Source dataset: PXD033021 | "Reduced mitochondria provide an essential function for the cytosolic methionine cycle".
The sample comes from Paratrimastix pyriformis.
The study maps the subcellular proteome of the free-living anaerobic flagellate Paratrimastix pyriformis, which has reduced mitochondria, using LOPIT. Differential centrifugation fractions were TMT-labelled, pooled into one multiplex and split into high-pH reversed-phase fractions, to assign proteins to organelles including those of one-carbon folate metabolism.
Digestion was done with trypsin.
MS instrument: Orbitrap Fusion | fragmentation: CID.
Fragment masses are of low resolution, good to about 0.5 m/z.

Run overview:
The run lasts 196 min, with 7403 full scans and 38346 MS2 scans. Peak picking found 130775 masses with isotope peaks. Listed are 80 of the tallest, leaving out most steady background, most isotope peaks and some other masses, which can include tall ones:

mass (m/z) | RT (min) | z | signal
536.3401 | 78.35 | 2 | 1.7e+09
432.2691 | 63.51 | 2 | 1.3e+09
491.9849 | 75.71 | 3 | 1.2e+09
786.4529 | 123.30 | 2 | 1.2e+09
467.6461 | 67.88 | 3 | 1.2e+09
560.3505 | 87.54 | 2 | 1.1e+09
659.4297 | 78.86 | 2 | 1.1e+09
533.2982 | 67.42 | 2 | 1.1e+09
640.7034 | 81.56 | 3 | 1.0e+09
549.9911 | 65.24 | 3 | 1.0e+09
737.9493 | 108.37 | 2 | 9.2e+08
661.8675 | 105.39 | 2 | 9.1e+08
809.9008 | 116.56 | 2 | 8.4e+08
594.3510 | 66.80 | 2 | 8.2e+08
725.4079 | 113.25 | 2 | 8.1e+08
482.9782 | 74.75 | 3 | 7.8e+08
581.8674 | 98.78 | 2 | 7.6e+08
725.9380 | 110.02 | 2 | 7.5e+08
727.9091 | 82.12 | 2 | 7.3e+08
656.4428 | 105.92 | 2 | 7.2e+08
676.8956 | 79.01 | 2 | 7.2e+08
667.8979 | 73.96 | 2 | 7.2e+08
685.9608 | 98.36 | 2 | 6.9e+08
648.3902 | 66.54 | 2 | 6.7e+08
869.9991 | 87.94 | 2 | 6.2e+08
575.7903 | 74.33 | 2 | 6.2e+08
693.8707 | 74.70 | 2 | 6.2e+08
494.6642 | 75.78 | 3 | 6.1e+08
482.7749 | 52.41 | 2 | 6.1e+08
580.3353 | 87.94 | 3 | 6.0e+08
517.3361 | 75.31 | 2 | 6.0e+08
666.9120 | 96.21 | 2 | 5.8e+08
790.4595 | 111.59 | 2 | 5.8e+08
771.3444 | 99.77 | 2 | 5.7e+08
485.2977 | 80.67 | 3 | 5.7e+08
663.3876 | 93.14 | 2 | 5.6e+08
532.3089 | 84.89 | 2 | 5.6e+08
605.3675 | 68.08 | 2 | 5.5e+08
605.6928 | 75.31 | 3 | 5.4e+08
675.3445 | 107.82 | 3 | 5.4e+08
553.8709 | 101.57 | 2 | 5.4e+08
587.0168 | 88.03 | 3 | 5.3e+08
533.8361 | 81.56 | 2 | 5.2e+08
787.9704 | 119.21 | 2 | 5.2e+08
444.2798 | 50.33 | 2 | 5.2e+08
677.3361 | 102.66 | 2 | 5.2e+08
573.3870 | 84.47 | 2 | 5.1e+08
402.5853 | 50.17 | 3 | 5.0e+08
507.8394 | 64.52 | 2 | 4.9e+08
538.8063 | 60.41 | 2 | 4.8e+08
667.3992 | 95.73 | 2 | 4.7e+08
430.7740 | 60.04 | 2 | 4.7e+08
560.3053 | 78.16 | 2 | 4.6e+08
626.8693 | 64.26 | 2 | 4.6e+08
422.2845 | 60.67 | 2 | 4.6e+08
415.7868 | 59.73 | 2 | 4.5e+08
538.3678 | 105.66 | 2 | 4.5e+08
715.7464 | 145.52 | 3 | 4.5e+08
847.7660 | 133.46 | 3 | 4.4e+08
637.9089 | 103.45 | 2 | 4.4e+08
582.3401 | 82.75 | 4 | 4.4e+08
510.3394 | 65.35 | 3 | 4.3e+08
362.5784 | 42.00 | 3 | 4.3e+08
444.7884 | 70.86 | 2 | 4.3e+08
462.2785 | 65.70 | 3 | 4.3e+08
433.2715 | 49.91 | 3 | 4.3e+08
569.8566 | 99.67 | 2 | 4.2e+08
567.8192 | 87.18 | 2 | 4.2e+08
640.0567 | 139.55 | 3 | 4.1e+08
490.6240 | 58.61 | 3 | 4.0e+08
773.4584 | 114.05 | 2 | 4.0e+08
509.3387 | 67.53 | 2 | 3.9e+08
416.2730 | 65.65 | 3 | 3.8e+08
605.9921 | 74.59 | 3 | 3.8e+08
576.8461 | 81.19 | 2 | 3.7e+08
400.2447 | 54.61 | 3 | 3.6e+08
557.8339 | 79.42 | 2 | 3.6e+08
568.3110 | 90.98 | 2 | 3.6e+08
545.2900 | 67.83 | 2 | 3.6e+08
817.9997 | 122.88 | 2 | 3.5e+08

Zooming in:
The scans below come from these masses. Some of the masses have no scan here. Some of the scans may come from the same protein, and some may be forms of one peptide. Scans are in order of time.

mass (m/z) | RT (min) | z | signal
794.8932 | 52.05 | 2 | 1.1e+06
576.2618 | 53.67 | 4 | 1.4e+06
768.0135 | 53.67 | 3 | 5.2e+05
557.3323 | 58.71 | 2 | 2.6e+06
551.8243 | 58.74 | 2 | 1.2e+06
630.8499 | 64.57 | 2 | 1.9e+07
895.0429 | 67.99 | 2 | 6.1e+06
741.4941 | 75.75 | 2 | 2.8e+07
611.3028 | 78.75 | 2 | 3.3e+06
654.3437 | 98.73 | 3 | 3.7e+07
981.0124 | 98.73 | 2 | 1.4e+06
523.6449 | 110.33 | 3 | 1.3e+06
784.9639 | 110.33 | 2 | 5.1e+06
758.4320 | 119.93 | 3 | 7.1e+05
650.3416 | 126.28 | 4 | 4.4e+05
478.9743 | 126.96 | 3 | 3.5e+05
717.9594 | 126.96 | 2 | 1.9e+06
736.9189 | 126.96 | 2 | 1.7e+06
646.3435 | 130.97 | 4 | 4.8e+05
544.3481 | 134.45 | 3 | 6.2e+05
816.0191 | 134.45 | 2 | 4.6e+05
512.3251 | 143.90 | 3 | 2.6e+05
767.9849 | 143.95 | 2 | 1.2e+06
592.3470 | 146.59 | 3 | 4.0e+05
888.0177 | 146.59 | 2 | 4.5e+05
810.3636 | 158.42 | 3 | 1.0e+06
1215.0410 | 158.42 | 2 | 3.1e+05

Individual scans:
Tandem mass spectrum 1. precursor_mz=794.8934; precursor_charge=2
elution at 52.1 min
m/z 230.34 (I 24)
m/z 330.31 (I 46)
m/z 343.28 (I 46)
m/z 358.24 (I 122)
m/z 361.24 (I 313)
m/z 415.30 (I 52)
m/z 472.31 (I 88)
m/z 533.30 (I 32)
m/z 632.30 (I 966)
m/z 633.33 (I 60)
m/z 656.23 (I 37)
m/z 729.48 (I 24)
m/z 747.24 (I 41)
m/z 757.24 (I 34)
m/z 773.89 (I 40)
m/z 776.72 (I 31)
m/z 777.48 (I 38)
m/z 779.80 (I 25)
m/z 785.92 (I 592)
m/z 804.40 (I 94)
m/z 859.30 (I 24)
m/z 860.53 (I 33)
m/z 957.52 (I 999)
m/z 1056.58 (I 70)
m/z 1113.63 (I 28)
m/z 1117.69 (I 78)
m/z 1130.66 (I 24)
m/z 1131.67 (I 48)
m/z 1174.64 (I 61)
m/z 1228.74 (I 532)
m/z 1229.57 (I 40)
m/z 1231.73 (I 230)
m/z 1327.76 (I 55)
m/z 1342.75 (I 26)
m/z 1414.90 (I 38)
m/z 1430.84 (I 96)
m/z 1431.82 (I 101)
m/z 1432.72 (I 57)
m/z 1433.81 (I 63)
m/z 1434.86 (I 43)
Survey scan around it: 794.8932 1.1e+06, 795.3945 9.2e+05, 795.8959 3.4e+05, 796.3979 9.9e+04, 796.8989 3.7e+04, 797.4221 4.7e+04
Assignments:
a1 330.31
y3-H2O 343.28
b1 358.24
y3 361.24
b2 415.30
b3 472.31
y5 533.30
y6 632.30
y6+i 633.33
b5 656.23
y7-H2O 729.48
y7 747.24
precursor-H2O^2 785.92
y8 804.40
b8 957.52
b9 1056.58
b10 1113.63
y11 1117.69
y12 1174.64
b11 1228.74
b11+i 1229.57
y13 1231.73
b12 1327.76
b13 1414.90
Top hit: [TMT6plex]-QGGPSEGDVGDVSR
P(correct): 0.99

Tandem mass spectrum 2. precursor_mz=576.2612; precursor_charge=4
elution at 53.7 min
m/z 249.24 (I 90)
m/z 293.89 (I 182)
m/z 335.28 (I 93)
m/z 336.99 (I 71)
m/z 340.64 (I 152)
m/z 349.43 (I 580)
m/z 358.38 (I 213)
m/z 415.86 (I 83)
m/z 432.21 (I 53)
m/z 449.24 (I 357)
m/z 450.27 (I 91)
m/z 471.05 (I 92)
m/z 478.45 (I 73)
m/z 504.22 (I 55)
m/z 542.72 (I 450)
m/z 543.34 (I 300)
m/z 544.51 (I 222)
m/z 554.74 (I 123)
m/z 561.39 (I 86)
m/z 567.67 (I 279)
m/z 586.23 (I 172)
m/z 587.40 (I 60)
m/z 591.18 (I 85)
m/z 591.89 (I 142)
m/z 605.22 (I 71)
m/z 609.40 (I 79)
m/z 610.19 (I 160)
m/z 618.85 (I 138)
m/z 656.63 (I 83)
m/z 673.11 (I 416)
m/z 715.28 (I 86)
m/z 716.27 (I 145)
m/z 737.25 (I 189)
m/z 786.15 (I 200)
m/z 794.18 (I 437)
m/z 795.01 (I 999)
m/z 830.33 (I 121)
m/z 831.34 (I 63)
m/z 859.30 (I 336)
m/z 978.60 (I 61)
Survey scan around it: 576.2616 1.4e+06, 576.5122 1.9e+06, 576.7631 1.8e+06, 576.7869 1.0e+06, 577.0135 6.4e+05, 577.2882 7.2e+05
Assignments:
y4^2 293.89
y2 335.28
b4^2 336.99
y5^2 358.38
y6^2 415.86
y3-NH3 432.21
y3 449.24
y3+i 450.27
b6^2 478.45
b7^2 542.72
y8^2 561.39
y4 586.23
y4+i 587.40
b8^2 591.18
y9^2 610.19
b13^3 618.85
b9^2 673.11
y5 715.28
b10^2 737.25
b11^2 794.18
y6 830.33
y6+i 831.34
b12^2 859.30
Top hit: [TMT6plex]-GDRNPWEPYQDEHNC[Carbamidomethyl]R
P(correct): 0.99

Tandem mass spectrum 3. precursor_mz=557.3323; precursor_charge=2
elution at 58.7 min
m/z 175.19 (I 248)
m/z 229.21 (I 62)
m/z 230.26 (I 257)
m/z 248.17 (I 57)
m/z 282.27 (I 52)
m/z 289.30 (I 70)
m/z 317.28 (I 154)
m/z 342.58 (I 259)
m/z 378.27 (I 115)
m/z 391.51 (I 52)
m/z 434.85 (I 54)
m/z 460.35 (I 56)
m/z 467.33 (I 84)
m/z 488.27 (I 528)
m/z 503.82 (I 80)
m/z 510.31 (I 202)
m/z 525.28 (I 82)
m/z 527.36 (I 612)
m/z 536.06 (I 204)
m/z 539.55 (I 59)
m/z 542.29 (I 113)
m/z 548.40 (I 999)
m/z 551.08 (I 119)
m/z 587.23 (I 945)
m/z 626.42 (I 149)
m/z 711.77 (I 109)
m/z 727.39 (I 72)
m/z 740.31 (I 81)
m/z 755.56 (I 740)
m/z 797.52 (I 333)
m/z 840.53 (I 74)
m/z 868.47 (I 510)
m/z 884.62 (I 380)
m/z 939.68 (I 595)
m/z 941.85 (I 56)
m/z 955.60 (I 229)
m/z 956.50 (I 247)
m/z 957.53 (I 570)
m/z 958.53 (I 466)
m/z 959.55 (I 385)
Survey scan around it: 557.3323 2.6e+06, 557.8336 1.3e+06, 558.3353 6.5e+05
Assignments:
y1 175.19
y2-NH3 229.21
a1 289.30
b1 317.28
a3 460.35
b3 488.27
y5-NH3 510.31
y5 527.36
precursor-H2O^2 548.40
b4 587.23
y6 626.42
a6 727.39
b6 755.56
y8 797.52
a7 840.53
b7 868.47
b8 939.68
Top hit: [TMT6plex]-SGNVPALAR
P(correct): 0.99

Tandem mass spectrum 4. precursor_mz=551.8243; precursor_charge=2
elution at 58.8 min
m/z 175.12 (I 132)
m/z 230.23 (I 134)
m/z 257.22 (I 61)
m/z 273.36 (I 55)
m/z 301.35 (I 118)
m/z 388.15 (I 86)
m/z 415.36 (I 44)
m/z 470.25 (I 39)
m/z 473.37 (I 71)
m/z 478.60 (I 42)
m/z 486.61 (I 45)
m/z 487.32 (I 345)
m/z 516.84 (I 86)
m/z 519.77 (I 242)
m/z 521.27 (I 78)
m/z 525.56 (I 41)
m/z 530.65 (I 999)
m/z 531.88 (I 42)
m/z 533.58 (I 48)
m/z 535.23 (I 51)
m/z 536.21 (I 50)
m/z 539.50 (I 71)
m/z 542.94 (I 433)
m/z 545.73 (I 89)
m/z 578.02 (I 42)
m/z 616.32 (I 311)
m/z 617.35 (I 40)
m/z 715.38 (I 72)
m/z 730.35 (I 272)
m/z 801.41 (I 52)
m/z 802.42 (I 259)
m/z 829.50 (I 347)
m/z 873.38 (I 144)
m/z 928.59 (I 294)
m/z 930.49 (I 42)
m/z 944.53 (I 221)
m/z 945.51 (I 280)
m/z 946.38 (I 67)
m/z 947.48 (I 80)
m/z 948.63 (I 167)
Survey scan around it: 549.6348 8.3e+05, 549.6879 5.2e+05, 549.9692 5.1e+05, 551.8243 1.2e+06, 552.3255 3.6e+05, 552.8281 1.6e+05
Assignments:
y1 175.12
y2-NH3 257.22
b1 301.35
b2 388.15
y4 or b3 487.32
precursor-H2O^2 542.94
y5 616.32
y5+i 617.35
y6 715.38
b5 730.35
a6 801.41
y7 802.42
b6 829.50
b7 928.59
Top hit: [TMT6plex]-ASVENVVR
P(correct): 0.99

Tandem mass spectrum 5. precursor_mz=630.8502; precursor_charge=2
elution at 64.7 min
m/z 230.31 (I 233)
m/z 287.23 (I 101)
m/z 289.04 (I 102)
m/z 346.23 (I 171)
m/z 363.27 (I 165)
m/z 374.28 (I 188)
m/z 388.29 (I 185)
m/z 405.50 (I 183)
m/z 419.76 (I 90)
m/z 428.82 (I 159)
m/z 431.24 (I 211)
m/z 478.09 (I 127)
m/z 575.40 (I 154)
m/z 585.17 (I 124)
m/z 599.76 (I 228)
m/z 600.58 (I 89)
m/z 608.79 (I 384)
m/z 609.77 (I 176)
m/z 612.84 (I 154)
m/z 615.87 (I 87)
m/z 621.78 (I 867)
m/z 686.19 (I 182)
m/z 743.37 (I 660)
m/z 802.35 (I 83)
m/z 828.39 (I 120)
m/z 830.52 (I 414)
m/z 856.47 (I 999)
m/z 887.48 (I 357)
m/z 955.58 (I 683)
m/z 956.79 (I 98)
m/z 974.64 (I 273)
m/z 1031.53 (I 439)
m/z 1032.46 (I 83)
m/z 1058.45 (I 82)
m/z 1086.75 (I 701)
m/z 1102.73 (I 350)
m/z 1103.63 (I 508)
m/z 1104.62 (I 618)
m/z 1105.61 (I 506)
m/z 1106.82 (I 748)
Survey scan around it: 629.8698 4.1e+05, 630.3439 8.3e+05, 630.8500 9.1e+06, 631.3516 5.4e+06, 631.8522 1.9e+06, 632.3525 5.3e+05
Assignments:
b1 287.23
a2 346.23
b2 374.28
y3-NH3 388.29
b3 431.24
y5 575.40
precursor-H2O^2 621.78
b7 743.37
y8 830.52
b8 856.47
y9 887.48
b9 955.58
y10 974.64
b10 1086.75
Top hit: [TMT6plex]-GSGPGTGIVMR
P(correct): 0.99

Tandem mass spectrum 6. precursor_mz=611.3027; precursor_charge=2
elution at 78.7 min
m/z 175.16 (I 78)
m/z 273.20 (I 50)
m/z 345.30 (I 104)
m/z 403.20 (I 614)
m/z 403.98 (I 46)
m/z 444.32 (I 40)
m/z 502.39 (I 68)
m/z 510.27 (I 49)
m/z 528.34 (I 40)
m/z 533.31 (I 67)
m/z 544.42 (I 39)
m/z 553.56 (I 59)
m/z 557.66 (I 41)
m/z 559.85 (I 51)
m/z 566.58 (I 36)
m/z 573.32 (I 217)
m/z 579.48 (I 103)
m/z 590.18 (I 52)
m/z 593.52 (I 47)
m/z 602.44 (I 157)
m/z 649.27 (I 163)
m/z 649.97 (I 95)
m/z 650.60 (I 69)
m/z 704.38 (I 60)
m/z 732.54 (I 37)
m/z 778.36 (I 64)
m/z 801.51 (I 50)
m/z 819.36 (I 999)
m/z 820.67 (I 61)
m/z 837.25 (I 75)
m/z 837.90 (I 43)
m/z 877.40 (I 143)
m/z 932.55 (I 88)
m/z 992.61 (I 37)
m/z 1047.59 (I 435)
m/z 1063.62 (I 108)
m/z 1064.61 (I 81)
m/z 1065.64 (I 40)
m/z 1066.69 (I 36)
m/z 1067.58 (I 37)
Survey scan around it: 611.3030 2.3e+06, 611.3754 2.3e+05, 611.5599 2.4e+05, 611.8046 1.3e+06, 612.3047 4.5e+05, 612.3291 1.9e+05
Assignments:
y1 175.16
y2-NH3 273.20
b1 345.30
y3 403.20
b2 444.32
b3 573.32
precursor-H2O^2 602.44
y5 649.27
b4 704.38
y6 778.36
b5-H2O 801.51
b5 819.36
y7 877.40
b6 932.55
b7 1047.59
Top hit: [TMT6plex]-DVEMDLDR
P(correct): 0.99

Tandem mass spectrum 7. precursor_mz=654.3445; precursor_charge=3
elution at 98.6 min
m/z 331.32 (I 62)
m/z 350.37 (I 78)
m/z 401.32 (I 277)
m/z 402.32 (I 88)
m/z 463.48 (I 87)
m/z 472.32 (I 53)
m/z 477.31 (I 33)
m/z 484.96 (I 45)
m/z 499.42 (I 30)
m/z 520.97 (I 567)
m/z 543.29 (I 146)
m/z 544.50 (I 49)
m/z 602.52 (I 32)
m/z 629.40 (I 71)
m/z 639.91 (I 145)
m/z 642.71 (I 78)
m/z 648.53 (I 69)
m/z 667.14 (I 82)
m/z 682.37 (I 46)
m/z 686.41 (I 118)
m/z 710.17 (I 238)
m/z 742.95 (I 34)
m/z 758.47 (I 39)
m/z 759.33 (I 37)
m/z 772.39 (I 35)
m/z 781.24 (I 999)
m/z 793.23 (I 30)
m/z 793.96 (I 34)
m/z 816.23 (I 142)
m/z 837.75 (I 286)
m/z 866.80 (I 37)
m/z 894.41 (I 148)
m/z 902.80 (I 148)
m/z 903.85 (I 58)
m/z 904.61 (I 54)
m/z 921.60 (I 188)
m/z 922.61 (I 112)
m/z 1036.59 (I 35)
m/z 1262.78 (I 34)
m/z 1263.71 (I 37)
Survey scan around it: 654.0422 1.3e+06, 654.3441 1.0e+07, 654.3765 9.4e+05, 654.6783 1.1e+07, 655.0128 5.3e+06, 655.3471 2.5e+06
Assignments:
b1 331.32
b4^2 350.37
y3 401.32
y3+i 402.32
b6^2 463.48
b7^2 520.97
b3 543.29
b8^2 602.52
y5 629.40
precursor-H2O^3 648.53
b9^2 667.14
b4-NH3 682.37
y11^2 710.17
y6 758.47
b11^2 781.24
y13^2 816.23
b12^2 837.75
b13^2 894.41
y7 921.60
y7+i 922.61
y8 1036.59
y10 1262.78
Top hit: [TMT6plex]-TPDRPEDYELDLIR
P(correct): 0.99

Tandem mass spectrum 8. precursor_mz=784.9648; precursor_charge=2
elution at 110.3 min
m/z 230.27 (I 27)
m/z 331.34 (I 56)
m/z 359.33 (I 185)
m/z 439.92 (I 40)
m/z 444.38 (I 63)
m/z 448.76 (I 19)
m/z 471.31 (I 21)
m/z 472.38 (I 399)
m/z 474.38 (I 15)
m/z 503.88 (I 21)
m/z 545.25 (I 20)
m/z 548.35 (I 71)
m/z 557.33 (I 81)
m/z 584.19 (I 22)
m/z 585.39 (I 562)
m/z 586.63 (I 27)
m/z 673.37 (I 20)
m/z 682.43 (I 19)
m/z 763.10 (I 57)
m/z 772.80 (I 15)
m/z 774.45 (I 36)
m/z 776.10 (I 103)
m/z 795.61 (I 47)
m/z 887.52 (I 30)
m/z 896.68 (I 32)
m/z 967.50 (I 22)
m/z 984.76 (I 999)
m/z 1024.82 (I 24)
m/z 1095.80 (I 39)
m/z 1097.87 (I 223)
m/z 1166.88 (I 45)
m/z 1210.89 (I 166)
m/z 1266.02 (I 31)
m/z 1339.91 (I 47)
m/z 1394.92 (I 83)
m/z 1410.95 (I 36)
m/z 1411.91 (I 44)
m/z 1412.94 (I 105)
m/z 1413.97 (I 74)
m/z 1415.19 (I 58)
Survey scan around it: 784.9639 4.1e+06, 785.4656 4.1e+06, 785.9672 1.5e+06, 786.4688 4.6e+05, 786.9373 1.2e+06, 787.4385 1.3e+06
Assignments:
a1 331.34
b1 359.33
b2 472.38
y4 474.38
y5 545.25
a3 557.33
b3 585.39
y6 673.37
b4 682.43
y7 774.45
precursor-H2O^2 776.10
b5 795.61
y8 887.52
b6 896.68
y9-NH3 967.50
y9 984.76
b7 1024.82
b8 1095.80
y10 1097.87
b9 1166.88
y11 1210.89
b10 1266.02
b11 1394.92
Top hit: [TMT6plex]-ELLPLTQAAVER
P(correct): 0.99

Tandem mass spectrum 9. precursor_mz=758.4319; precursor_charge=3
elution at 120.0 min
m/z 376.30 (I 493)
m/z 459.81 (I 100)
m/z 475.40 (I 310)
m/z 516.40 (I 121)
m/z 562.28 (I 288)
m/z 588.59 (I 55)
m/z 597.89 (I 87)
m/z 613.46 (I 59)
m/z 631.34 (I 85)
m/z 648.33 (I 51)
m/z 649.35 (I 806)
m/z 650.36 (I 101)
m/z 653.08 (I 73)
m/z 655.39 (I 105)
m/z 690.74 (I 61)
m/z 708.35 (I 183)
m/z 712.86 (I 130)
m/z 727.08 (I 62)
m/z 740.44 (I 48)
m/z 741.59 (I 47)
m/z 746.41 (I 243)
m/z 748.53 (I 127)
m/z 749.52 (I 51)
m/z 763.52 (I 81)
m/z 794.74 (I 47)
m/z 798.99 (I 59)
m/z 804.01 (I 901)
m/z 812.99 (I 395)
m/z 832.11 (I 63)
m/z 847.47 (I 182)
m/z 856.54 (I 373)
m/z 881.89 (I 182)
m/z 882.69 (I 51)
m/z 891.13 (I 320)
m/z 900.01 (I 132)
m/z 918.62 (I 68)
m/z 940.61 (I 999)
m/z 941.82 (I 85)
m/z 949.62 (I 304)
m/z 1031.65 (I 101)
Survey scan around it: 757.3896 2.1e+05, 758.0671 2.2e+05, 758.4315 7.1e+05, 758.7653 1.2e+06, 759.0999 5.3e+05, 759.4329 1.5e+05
Assignments:
y1 376.30
b6^2 459.81
y2 475.40
b7^2 516.40
y3 562.28
b8^2 597.89
y4-H2O 631.34
y4 649.35
y4+i 650.36
b9^2 655.39
b4 708.35
b10^2 712.86
y5 748.53
y5+i 749.52
b11^2 763.52
b12-H2O^2 804.01
b12^2 812.99
b13-H2O^2 847.47
b13^2 856.54
b14-H2O^2 891.13
b14^2 900.01
b6 918.62
b15-H2O^2 940.61
b15^2 949.62
b7 1031.65
Top hit: [TMT6plex]-HVELPLLYDDTVSSVK[TMT6plex]
P(correct): 0.99

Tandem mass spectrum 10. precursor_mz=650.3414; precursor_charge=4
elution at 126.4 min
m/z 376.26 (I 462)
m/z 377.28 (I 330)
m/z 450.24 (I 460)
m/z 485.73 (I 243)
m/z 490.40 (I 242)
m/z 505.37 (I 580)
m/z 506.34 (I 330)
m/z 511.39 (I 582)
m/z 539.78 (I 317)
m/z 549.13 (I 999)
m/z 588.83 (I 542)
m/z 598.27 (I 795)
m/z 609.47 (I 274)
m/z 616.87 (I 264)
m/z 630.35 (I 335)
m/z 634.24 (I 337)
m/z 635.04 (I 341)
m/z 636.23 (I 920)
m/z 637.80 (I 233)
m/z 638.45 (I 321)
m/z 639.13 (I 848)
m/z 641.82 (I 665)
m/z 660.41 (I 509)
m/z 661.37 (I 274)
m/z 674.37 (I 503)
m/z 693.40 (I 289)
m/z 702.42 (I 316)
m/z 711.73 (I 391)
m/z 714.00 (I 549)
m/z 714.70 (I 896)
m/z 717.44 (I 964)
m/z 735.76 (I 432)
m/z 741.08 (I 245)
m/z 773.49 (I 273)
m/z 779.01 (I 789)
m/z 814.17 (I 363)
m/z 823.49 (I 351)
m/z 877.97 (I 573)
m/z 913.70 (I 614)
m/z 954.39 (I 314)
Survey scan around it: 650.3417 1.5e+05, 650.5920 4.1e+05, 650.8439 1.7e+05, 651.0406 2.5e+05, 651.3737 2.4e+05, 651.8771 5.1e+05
Assignments:
y4 450.24
b2 490.40
y10^2 or b14^3 598.27
y16^3 609.47
b10^2 634.24
b4 660.41
b4+i 661.37
y6 693.40
b11^2 702.42
b18^3 741.08
b5 773.49
y15^2 877.97
y16^2 913.70
y8 954.39
Top hit: [TMT6plex]-FLVAIAEGVHHQLFNNEAGM[Oxidation]R
P(correct): 0.99

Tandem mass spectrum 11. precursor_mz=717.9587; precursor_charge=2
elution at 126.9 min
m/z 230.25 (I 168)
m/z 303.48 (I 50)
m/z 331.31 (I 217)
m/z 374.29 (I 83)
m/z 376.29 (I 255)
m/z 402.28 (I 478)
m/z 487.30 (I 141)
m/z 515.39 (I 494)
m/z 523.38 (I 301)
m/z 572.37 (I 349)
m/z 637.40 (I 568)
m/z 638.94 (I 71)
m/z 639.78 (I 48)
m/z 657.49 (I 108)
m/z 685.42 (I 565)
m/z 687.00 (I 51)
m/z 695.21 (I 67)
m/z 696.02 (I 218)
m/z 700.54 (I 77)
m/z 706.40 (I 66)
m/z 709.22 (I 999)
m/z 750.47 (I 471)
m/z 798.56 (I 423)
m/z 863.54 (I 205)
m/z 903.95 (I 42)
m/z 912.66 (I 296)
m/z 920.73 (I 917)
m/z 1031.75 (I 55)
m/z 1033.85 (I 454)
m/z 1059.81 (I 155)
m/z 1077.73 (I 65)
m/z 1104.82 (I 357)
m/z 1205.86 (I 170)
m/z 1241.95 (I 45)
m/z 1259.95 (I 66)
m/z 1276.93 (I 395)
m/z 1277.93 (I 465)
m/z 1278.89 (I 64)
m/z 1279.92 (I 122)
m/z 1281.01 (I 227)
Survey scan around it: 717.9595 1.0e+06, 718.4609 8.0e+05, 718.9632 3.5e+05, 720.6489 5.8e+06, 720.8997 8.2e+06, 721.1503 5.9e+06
Assignments:
b1 331.31
a2 374.29
y1 376.29
b2 402.28
a3 487.30
b3 515.39
y2 523.38
b4 572.37
y3 637.40
a5 657.49
b5 685.42
precursor-H2O^2 709.22
y4 750.47
b6 798.56
y5 863.54
b7 912.66
y6 920.73
a8 1031.75
y7 1033.85
b8 1059.81
y8 1104.82
Top hit: [TMT6plex]-TALGLLNFK[TMT6plex]
P(correct): 0.99

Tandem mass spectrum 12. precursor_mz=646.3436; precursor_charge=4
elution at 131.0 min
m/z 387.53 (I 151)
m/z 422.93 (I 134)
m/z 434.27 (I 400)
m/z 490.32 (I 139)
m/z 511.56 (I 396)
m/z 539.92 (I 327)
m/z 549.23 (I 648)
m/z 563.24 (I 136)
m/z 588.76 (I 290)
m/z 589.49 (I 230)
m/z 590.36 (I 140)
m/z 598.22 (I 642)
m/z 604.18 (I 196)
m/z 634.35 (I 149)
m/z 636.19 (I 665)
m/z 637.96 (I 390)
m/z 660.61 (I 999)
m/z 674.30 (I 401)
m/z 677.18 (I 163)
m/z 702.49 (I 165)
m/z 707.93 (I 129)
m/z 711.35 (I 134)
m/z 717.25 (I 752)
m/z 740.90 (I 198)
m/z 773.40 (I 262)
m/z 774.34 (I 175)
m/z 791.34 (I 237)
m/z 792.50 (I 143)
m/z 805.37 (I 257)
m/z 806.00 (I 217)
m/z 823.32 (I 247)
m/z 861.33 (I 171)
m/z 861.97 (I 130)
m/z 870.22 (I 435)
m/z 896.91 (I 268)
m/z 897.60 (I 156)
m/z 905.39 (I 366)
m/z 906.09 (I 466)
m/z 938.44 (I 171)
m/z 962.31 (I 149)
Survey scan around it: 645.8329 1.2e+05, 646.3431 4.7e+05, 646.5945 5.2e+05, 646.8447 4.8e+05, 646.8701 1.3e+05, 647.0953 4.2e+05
Relative to scan 10, this peptide measures about 15.99 Da lighter. Recurring here: scan 10's b2, b4 and b11^2. Shifted by that mass, divided by the ion's charge: that scan's y4 to 434.27, y8 to 938.44, y15^2 to 870.22, y16^2 to 905.39, y16^3 to 604.18.
Assignments:
y4 434.27
b2 490.32
b12^3 511.56
b13^3 549.23
y5 563.24
b3 589.49
y16^3 604.18
b15^3 636.19
b4 660.61
b16^3 674.30
b11^2 702.49
b17^3 717.25
y7-H2O or b5 773.40
y7 791.34
y7+i 792.50
y14^2 805.37
b13^2 823.32
y15^2 870.22
y16^2 905.39
y8 938.44
y17^2 962.31
Top hit: [TMT6plex]-FLVAIAEGVHHQLFNNEAGMR
P(correct): 0.99

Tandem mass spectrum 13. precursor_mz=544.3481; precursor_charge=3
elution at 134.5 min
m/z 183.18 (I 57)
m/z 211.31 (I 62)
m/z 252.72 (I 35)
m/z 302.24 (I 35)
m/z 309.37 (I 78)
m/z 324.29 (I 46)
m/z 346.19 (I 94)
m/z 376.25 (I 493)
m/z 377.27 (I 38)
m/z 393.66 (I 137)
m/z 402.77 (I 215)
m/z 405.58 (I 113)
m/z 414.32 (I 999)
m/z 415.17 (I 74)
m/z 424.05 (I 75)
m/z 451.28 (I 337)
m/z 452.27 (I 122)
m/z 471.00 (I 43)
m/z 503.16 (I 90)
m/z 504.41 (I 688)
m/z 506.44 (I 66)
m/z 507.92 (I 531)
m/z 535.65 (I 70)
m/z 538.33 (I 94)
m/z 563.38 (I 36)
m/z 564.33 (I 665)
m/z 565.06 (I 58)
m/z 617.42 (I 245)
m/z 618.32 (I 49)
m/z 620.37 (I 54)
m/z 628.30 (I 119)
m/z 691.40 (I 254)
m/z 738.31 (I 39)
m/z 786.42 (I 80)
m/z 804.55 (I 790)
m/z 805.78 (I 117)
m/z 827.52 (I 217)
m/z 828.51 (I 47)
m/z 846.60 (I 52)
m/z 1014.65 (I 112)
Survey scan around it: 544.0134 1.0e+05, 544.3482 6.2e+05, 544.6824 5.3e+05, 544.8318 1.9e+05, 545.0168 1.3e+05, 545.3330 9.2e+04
Assignments:
y2^2 252.72
y3^2 309.37
b5^2 346.19
y1 376.25
y1+i 377.27
b6-H2O^2 393.66
b6^2 402.77
y5^2 414.32
b7^2 451.28
y6^2 471.00
y2 504.41
y7^2 506.44
b8^2 507.92
precursor-H2O^3 538.33
b9^2 564.33
y3 617.42
y3+i 618.32
b4 620.37
b10^2 628.30
b5 691.40
b6-H2O 786.42
b6 804.55
y5 827.52
y5+i 828.51
b8 1014.65
Top hit: [TMT6plex]-TAAFALPILQK[TMT6plex]
P(correct): 0.99

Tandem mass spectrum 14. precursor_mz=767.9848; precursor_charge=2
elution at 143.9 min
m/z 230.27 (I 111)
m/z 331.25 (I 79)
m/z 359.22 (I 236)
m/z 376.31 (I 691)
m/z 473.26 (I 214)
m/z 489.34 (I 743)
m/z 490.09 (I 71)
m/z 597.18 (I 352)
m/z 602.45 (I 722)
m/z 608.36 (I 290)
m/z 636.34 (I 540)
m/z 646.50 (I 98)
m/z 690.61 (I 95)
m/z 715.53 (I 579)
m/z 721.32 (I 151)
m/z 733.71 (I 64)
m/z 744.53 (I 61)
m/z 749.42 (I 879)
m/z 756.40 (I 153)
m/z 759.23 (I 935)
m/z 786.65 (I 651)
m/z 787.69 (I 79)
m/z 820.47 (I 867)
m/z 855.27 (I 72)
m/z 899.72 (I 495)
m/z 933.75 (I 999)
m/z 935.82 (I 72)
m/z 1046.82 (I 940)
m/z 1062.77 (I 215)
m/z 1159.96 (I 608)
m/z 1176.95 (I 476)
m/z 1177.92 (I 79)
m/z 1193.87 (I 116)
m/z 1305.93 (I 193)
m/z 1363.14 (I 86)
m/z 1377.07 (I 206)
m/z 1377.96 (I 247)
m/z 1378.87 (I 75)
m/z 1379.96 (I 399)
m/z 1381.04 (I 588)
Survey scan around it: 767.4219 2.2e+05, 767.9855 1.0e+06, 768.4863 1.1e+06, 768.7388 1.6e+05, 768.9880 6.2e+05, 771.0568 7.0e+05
Assignments:
a1 331.25
b1 359.22
y1 376.31
b2 473.26
y2 489.34
y3 602.45
a3 608.36
b3 636.34
y4 715.53
b4 749.42
precursor-H2O^2 759.23
y5 786.65
y5+i 787.69
b5 820.47
y6 899.72
y7 1062.77
y8 1176.95
y8+i 1177.92
Top hit: [TMT6plex]-ENYLALLLK[TMT6plex]
P(correct): 0.99

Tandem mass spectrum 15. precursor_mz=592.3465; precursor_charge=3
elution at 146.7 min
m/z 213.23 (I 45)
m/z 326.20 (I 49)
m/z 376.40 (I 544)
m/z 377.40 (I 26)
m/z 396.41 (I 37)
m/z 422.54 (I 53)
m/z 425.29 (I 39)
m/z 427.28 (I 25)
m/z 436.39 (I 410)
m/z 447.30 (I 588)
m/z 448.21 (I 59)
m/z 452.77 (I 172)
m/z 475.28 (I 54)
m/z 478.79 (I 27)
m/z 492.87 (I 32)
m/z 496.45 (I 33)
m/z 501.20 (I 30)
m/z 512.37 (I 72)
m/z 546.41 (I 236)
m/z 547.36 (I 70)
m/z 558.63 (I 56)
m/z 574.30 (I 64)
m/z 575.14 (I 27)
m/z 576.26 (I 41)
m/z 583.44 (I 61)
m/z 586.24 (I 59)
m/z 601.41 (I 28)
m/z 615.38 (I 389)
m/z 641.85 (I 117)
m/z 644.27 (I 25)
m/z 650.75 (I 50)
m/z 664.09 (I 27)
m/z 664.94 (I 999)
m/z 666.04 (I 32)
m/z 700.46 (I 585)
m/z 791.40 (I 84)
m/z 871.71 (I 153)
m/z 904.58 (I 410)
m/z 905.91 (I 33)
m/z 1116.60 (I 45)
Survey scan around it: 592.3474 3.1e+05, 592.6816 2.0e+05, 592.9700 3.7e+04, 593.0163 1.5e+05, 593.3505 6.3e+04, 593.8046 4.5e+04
Assignments:
y1 376.40
y1+i 377.40
y6-H2O^2 427.28
y6^2 436.39
y2 447.30
y2+i 448.21
b5^2 452.77
b2-H2O 512.37
y3 546.41
y3+i 547.36
b8^2 615.38
b3 644.27
b9^2 664.94
b10^2 700.46
b4 791.40
y6 871.71
b5 904.58
b7 1116.60
Top hit: [TMT6plex]-NWNFLPDLVAK[TMT6plex]
P(correct): 0.99

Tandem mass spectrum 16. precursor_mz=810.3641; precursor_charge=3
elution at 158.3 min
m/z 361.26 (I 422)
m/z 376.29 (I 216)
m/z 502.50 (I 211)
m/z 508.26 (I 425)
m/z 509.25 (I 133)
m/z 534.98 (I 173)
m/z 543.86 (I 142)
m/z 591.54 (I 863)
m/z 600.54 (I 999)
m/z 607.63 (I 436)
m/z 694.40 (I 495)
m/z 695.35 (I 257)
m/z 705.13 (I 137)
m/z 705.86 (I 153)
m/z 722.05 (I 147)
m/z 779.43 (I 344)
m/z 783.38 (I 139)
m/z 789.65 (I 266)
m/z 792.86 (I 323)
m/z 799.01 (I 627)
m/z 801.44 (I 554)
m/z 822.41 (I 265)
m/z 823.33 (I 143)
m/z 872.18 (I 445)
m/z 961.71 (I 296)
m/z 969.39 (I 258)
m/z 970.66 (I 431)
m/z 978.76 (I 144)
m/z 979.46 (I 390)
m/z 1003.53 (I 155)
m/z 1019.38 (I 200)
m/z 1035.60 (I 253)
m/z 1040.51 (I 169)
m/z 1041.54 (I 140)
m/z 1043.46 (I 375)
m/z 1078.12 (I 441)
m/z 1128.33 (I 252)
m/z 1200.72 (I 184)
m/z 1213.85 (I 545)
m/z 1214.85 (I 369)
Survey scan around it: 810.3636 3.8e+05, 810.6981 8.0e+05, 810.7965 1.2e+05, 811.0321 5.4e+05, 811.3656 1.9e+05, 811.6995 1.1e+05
Assignments:
y2 361.26
y3 508.26
y3+i 509.25
y4 694.40
y10^2 or b13-H2O^2 722.05
y11^2 779.43
b7-H2O 783.38
b7 801.44
y5 822.41
y5+i 823.33
b16^2 961.71
y6 969.39
y15^2 978.76
y7 1040.51
y7+i 1041.54
y16^2 1043.46
b18^2 1128.33
y8 1200.72
Top hit: [Acetyl]-SSQQSQIADNQC[Carbamidomethyl]AFQWFWR
P(correct): 0.99

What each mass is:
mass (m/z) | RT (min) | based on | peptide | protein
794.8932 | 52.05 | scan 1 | [TMT6plex]-QGGPSEGDVGDVSR | WWE domain-containing protein (A0ABQ8U887)
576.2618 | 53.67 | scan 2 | [TMT6plex]-GDRNPWEPYQDEHNC[Carbamidomethyl]R | WWE domain-containing protein (A0ABQ8U887)
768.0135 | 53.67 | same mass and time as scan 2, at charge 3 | [TMT6plex]-GDRNPWEPYQDEHNC[Carbamidomethyl]R | WWE domain-containing protein (A0ABQ8U887)
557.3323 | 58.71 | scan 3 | [TMT6plex]-SGNVPALAR | Importin alpha re-exporter (A0ABQ8UGG4)
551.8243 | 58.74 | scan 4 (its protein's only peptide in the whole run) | [TMT6plex]-ASVENVVR | Uncharacterized protein (A0ABQ8UGJ8) (rests on one peptide)
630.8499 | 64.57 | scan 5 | [TMT6plex]-GSGPGTGIVMR | WWE domain-containing protein (A0ABQ8U887)
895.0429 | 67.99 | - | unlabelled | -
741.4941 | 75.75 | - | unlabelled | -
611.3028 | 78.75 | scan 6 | [TMT6plex]-DVEMDLDR | Growth hormone regulated TBC protein 1 A (A0ABQ8U6H7)
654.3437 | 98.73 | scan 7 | [TMT6plex]-TPDRPEDYELDLIR | WWE domain-containing protein (A0ABQ8U887)
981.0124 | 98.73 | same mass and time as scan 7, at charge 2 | [TMT6plex]-TPDRPEDYELDLIR | WWE domain-containing protein (A0ABQ8U887)
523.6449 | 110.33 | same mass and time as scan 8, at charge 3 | [TMT6plex]-ELLPLTQAAVER | Importin alpha re-exporter (A0ABQ8UGG4)
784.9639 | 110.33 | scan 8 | [TMT6plex]-ELLPLTQAAVER | Importin alpha re-exporter (A0ABQ8UGG4)
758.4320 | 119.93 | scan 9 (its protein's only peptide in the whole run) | [TMT6plex]-HVELPLLYDDTVSSVK[TMT6plex] | Ubiquitin-like domain-containing protein (A0ABQ8UDH6) (rests on one peptide)
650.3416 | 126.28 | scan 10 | [TMT6plex]-FLVAIAEGVHHQLFNNEAGM[Oxidation]R | Importin alpha re-exporter (A0ABQ8UGG4)
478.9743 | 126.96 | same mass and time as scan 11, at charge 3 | [TMT6plex]-TALGLLNFK[TMT6plex] | Growth hormone regulated TBC protein 1 A (A0ABQ8U6H7)
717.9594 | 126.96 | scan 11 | [TMT6plex]-TALGLLNFK[TMT6plex] | Growth hormone regulated TBC protein 1 A (A0ABQ8U6H7)
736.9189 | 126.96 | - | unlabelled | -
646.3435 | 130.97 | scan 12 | [TMT6plex]-FLVAIAEGVHHQLFNNEAGMR | Importin alpha re-exporter (A0ABQ8UGG4)
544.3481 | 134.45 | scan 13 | [TMT6plex]-TAAFALPILQK[TMT6plex] | DEAD-box ATP-dependent RNA helicase 36 (A0ABQ8UUC5)
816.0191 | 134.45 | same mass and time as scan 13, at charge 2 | [TMT6plex]-TAAFALPILQK[TMT6plex] | DEAD-box ATP-dependent RNA helicase 36 (A0ABQ8UUC5)
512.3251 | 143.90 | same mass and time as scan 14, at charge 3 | [TMT6plex]-ENYLALLLK[TMT6plex] | DEAD-box ATP-dependent RNA helicase 36 (A0ABQ8UUC5)
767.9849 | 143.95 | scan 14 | [TMT6plex]-ENYLALLLK[TMT6plex] | DEAD-box ATP-dependent RNA helicase 36 (A0ABQ8UUC5)
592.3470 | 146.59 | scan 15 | [TMT6plex]-NWNFLPDLVAK[TMT6plex] | Importin alpha re-exporter (A0ABQ8UGG4)
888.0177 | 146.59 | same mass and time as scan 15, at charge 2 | [TMT6plex]-NWNFLPDLVAK[TMT6plex] | Importin alpha re-exporter (A0ABQ8UGG4)
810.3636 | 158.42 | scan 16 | [Acetyl]-SSQQSQIADNQC[Carbamidomethyl]AFQWFWR | WWE domain-containing protein (A0ABQ8U887)
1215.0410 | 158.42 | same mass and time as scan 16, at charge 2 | [Acetyl]-SSQQSQIADNQC[Carbamidomethyl]AFQWFWR | WWE domain-containing protein (A0ABQ8U887)

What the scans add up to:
- Scans 1, 2, 5, 7 and 16: 5 peptides of WWE domain-containing protein (PAPYR_11311, A0ABQ8U887). These scans cover residues 2-36, 46-59 and 132-156 of its 173 residues.
- Scans 3, 8, 10, 12 and 15: 4 peptides of Importin alpha re-exporter (PAPYR_7911, A0ABQ8UGG4). These scans cover residues 121-131, 324-344, 592-603 and 704-712 of its 1063 residues.
- Scans 6 and 11: 2 peptides of Growth hormone regulated TBC protein 1 A (PAPYR_10206, A0ABQ8U6H7). These scans cover residues 109-116 and 304-312 of its 397 residues.
- Scans 13 and 14: 2 peptides of DEAD-box ATP-dependent RNA helicase 36 (PAPYR_1200, A0ABQ8UUC5). These scans cover residues 86-96 and 359-367 of its 935 residues.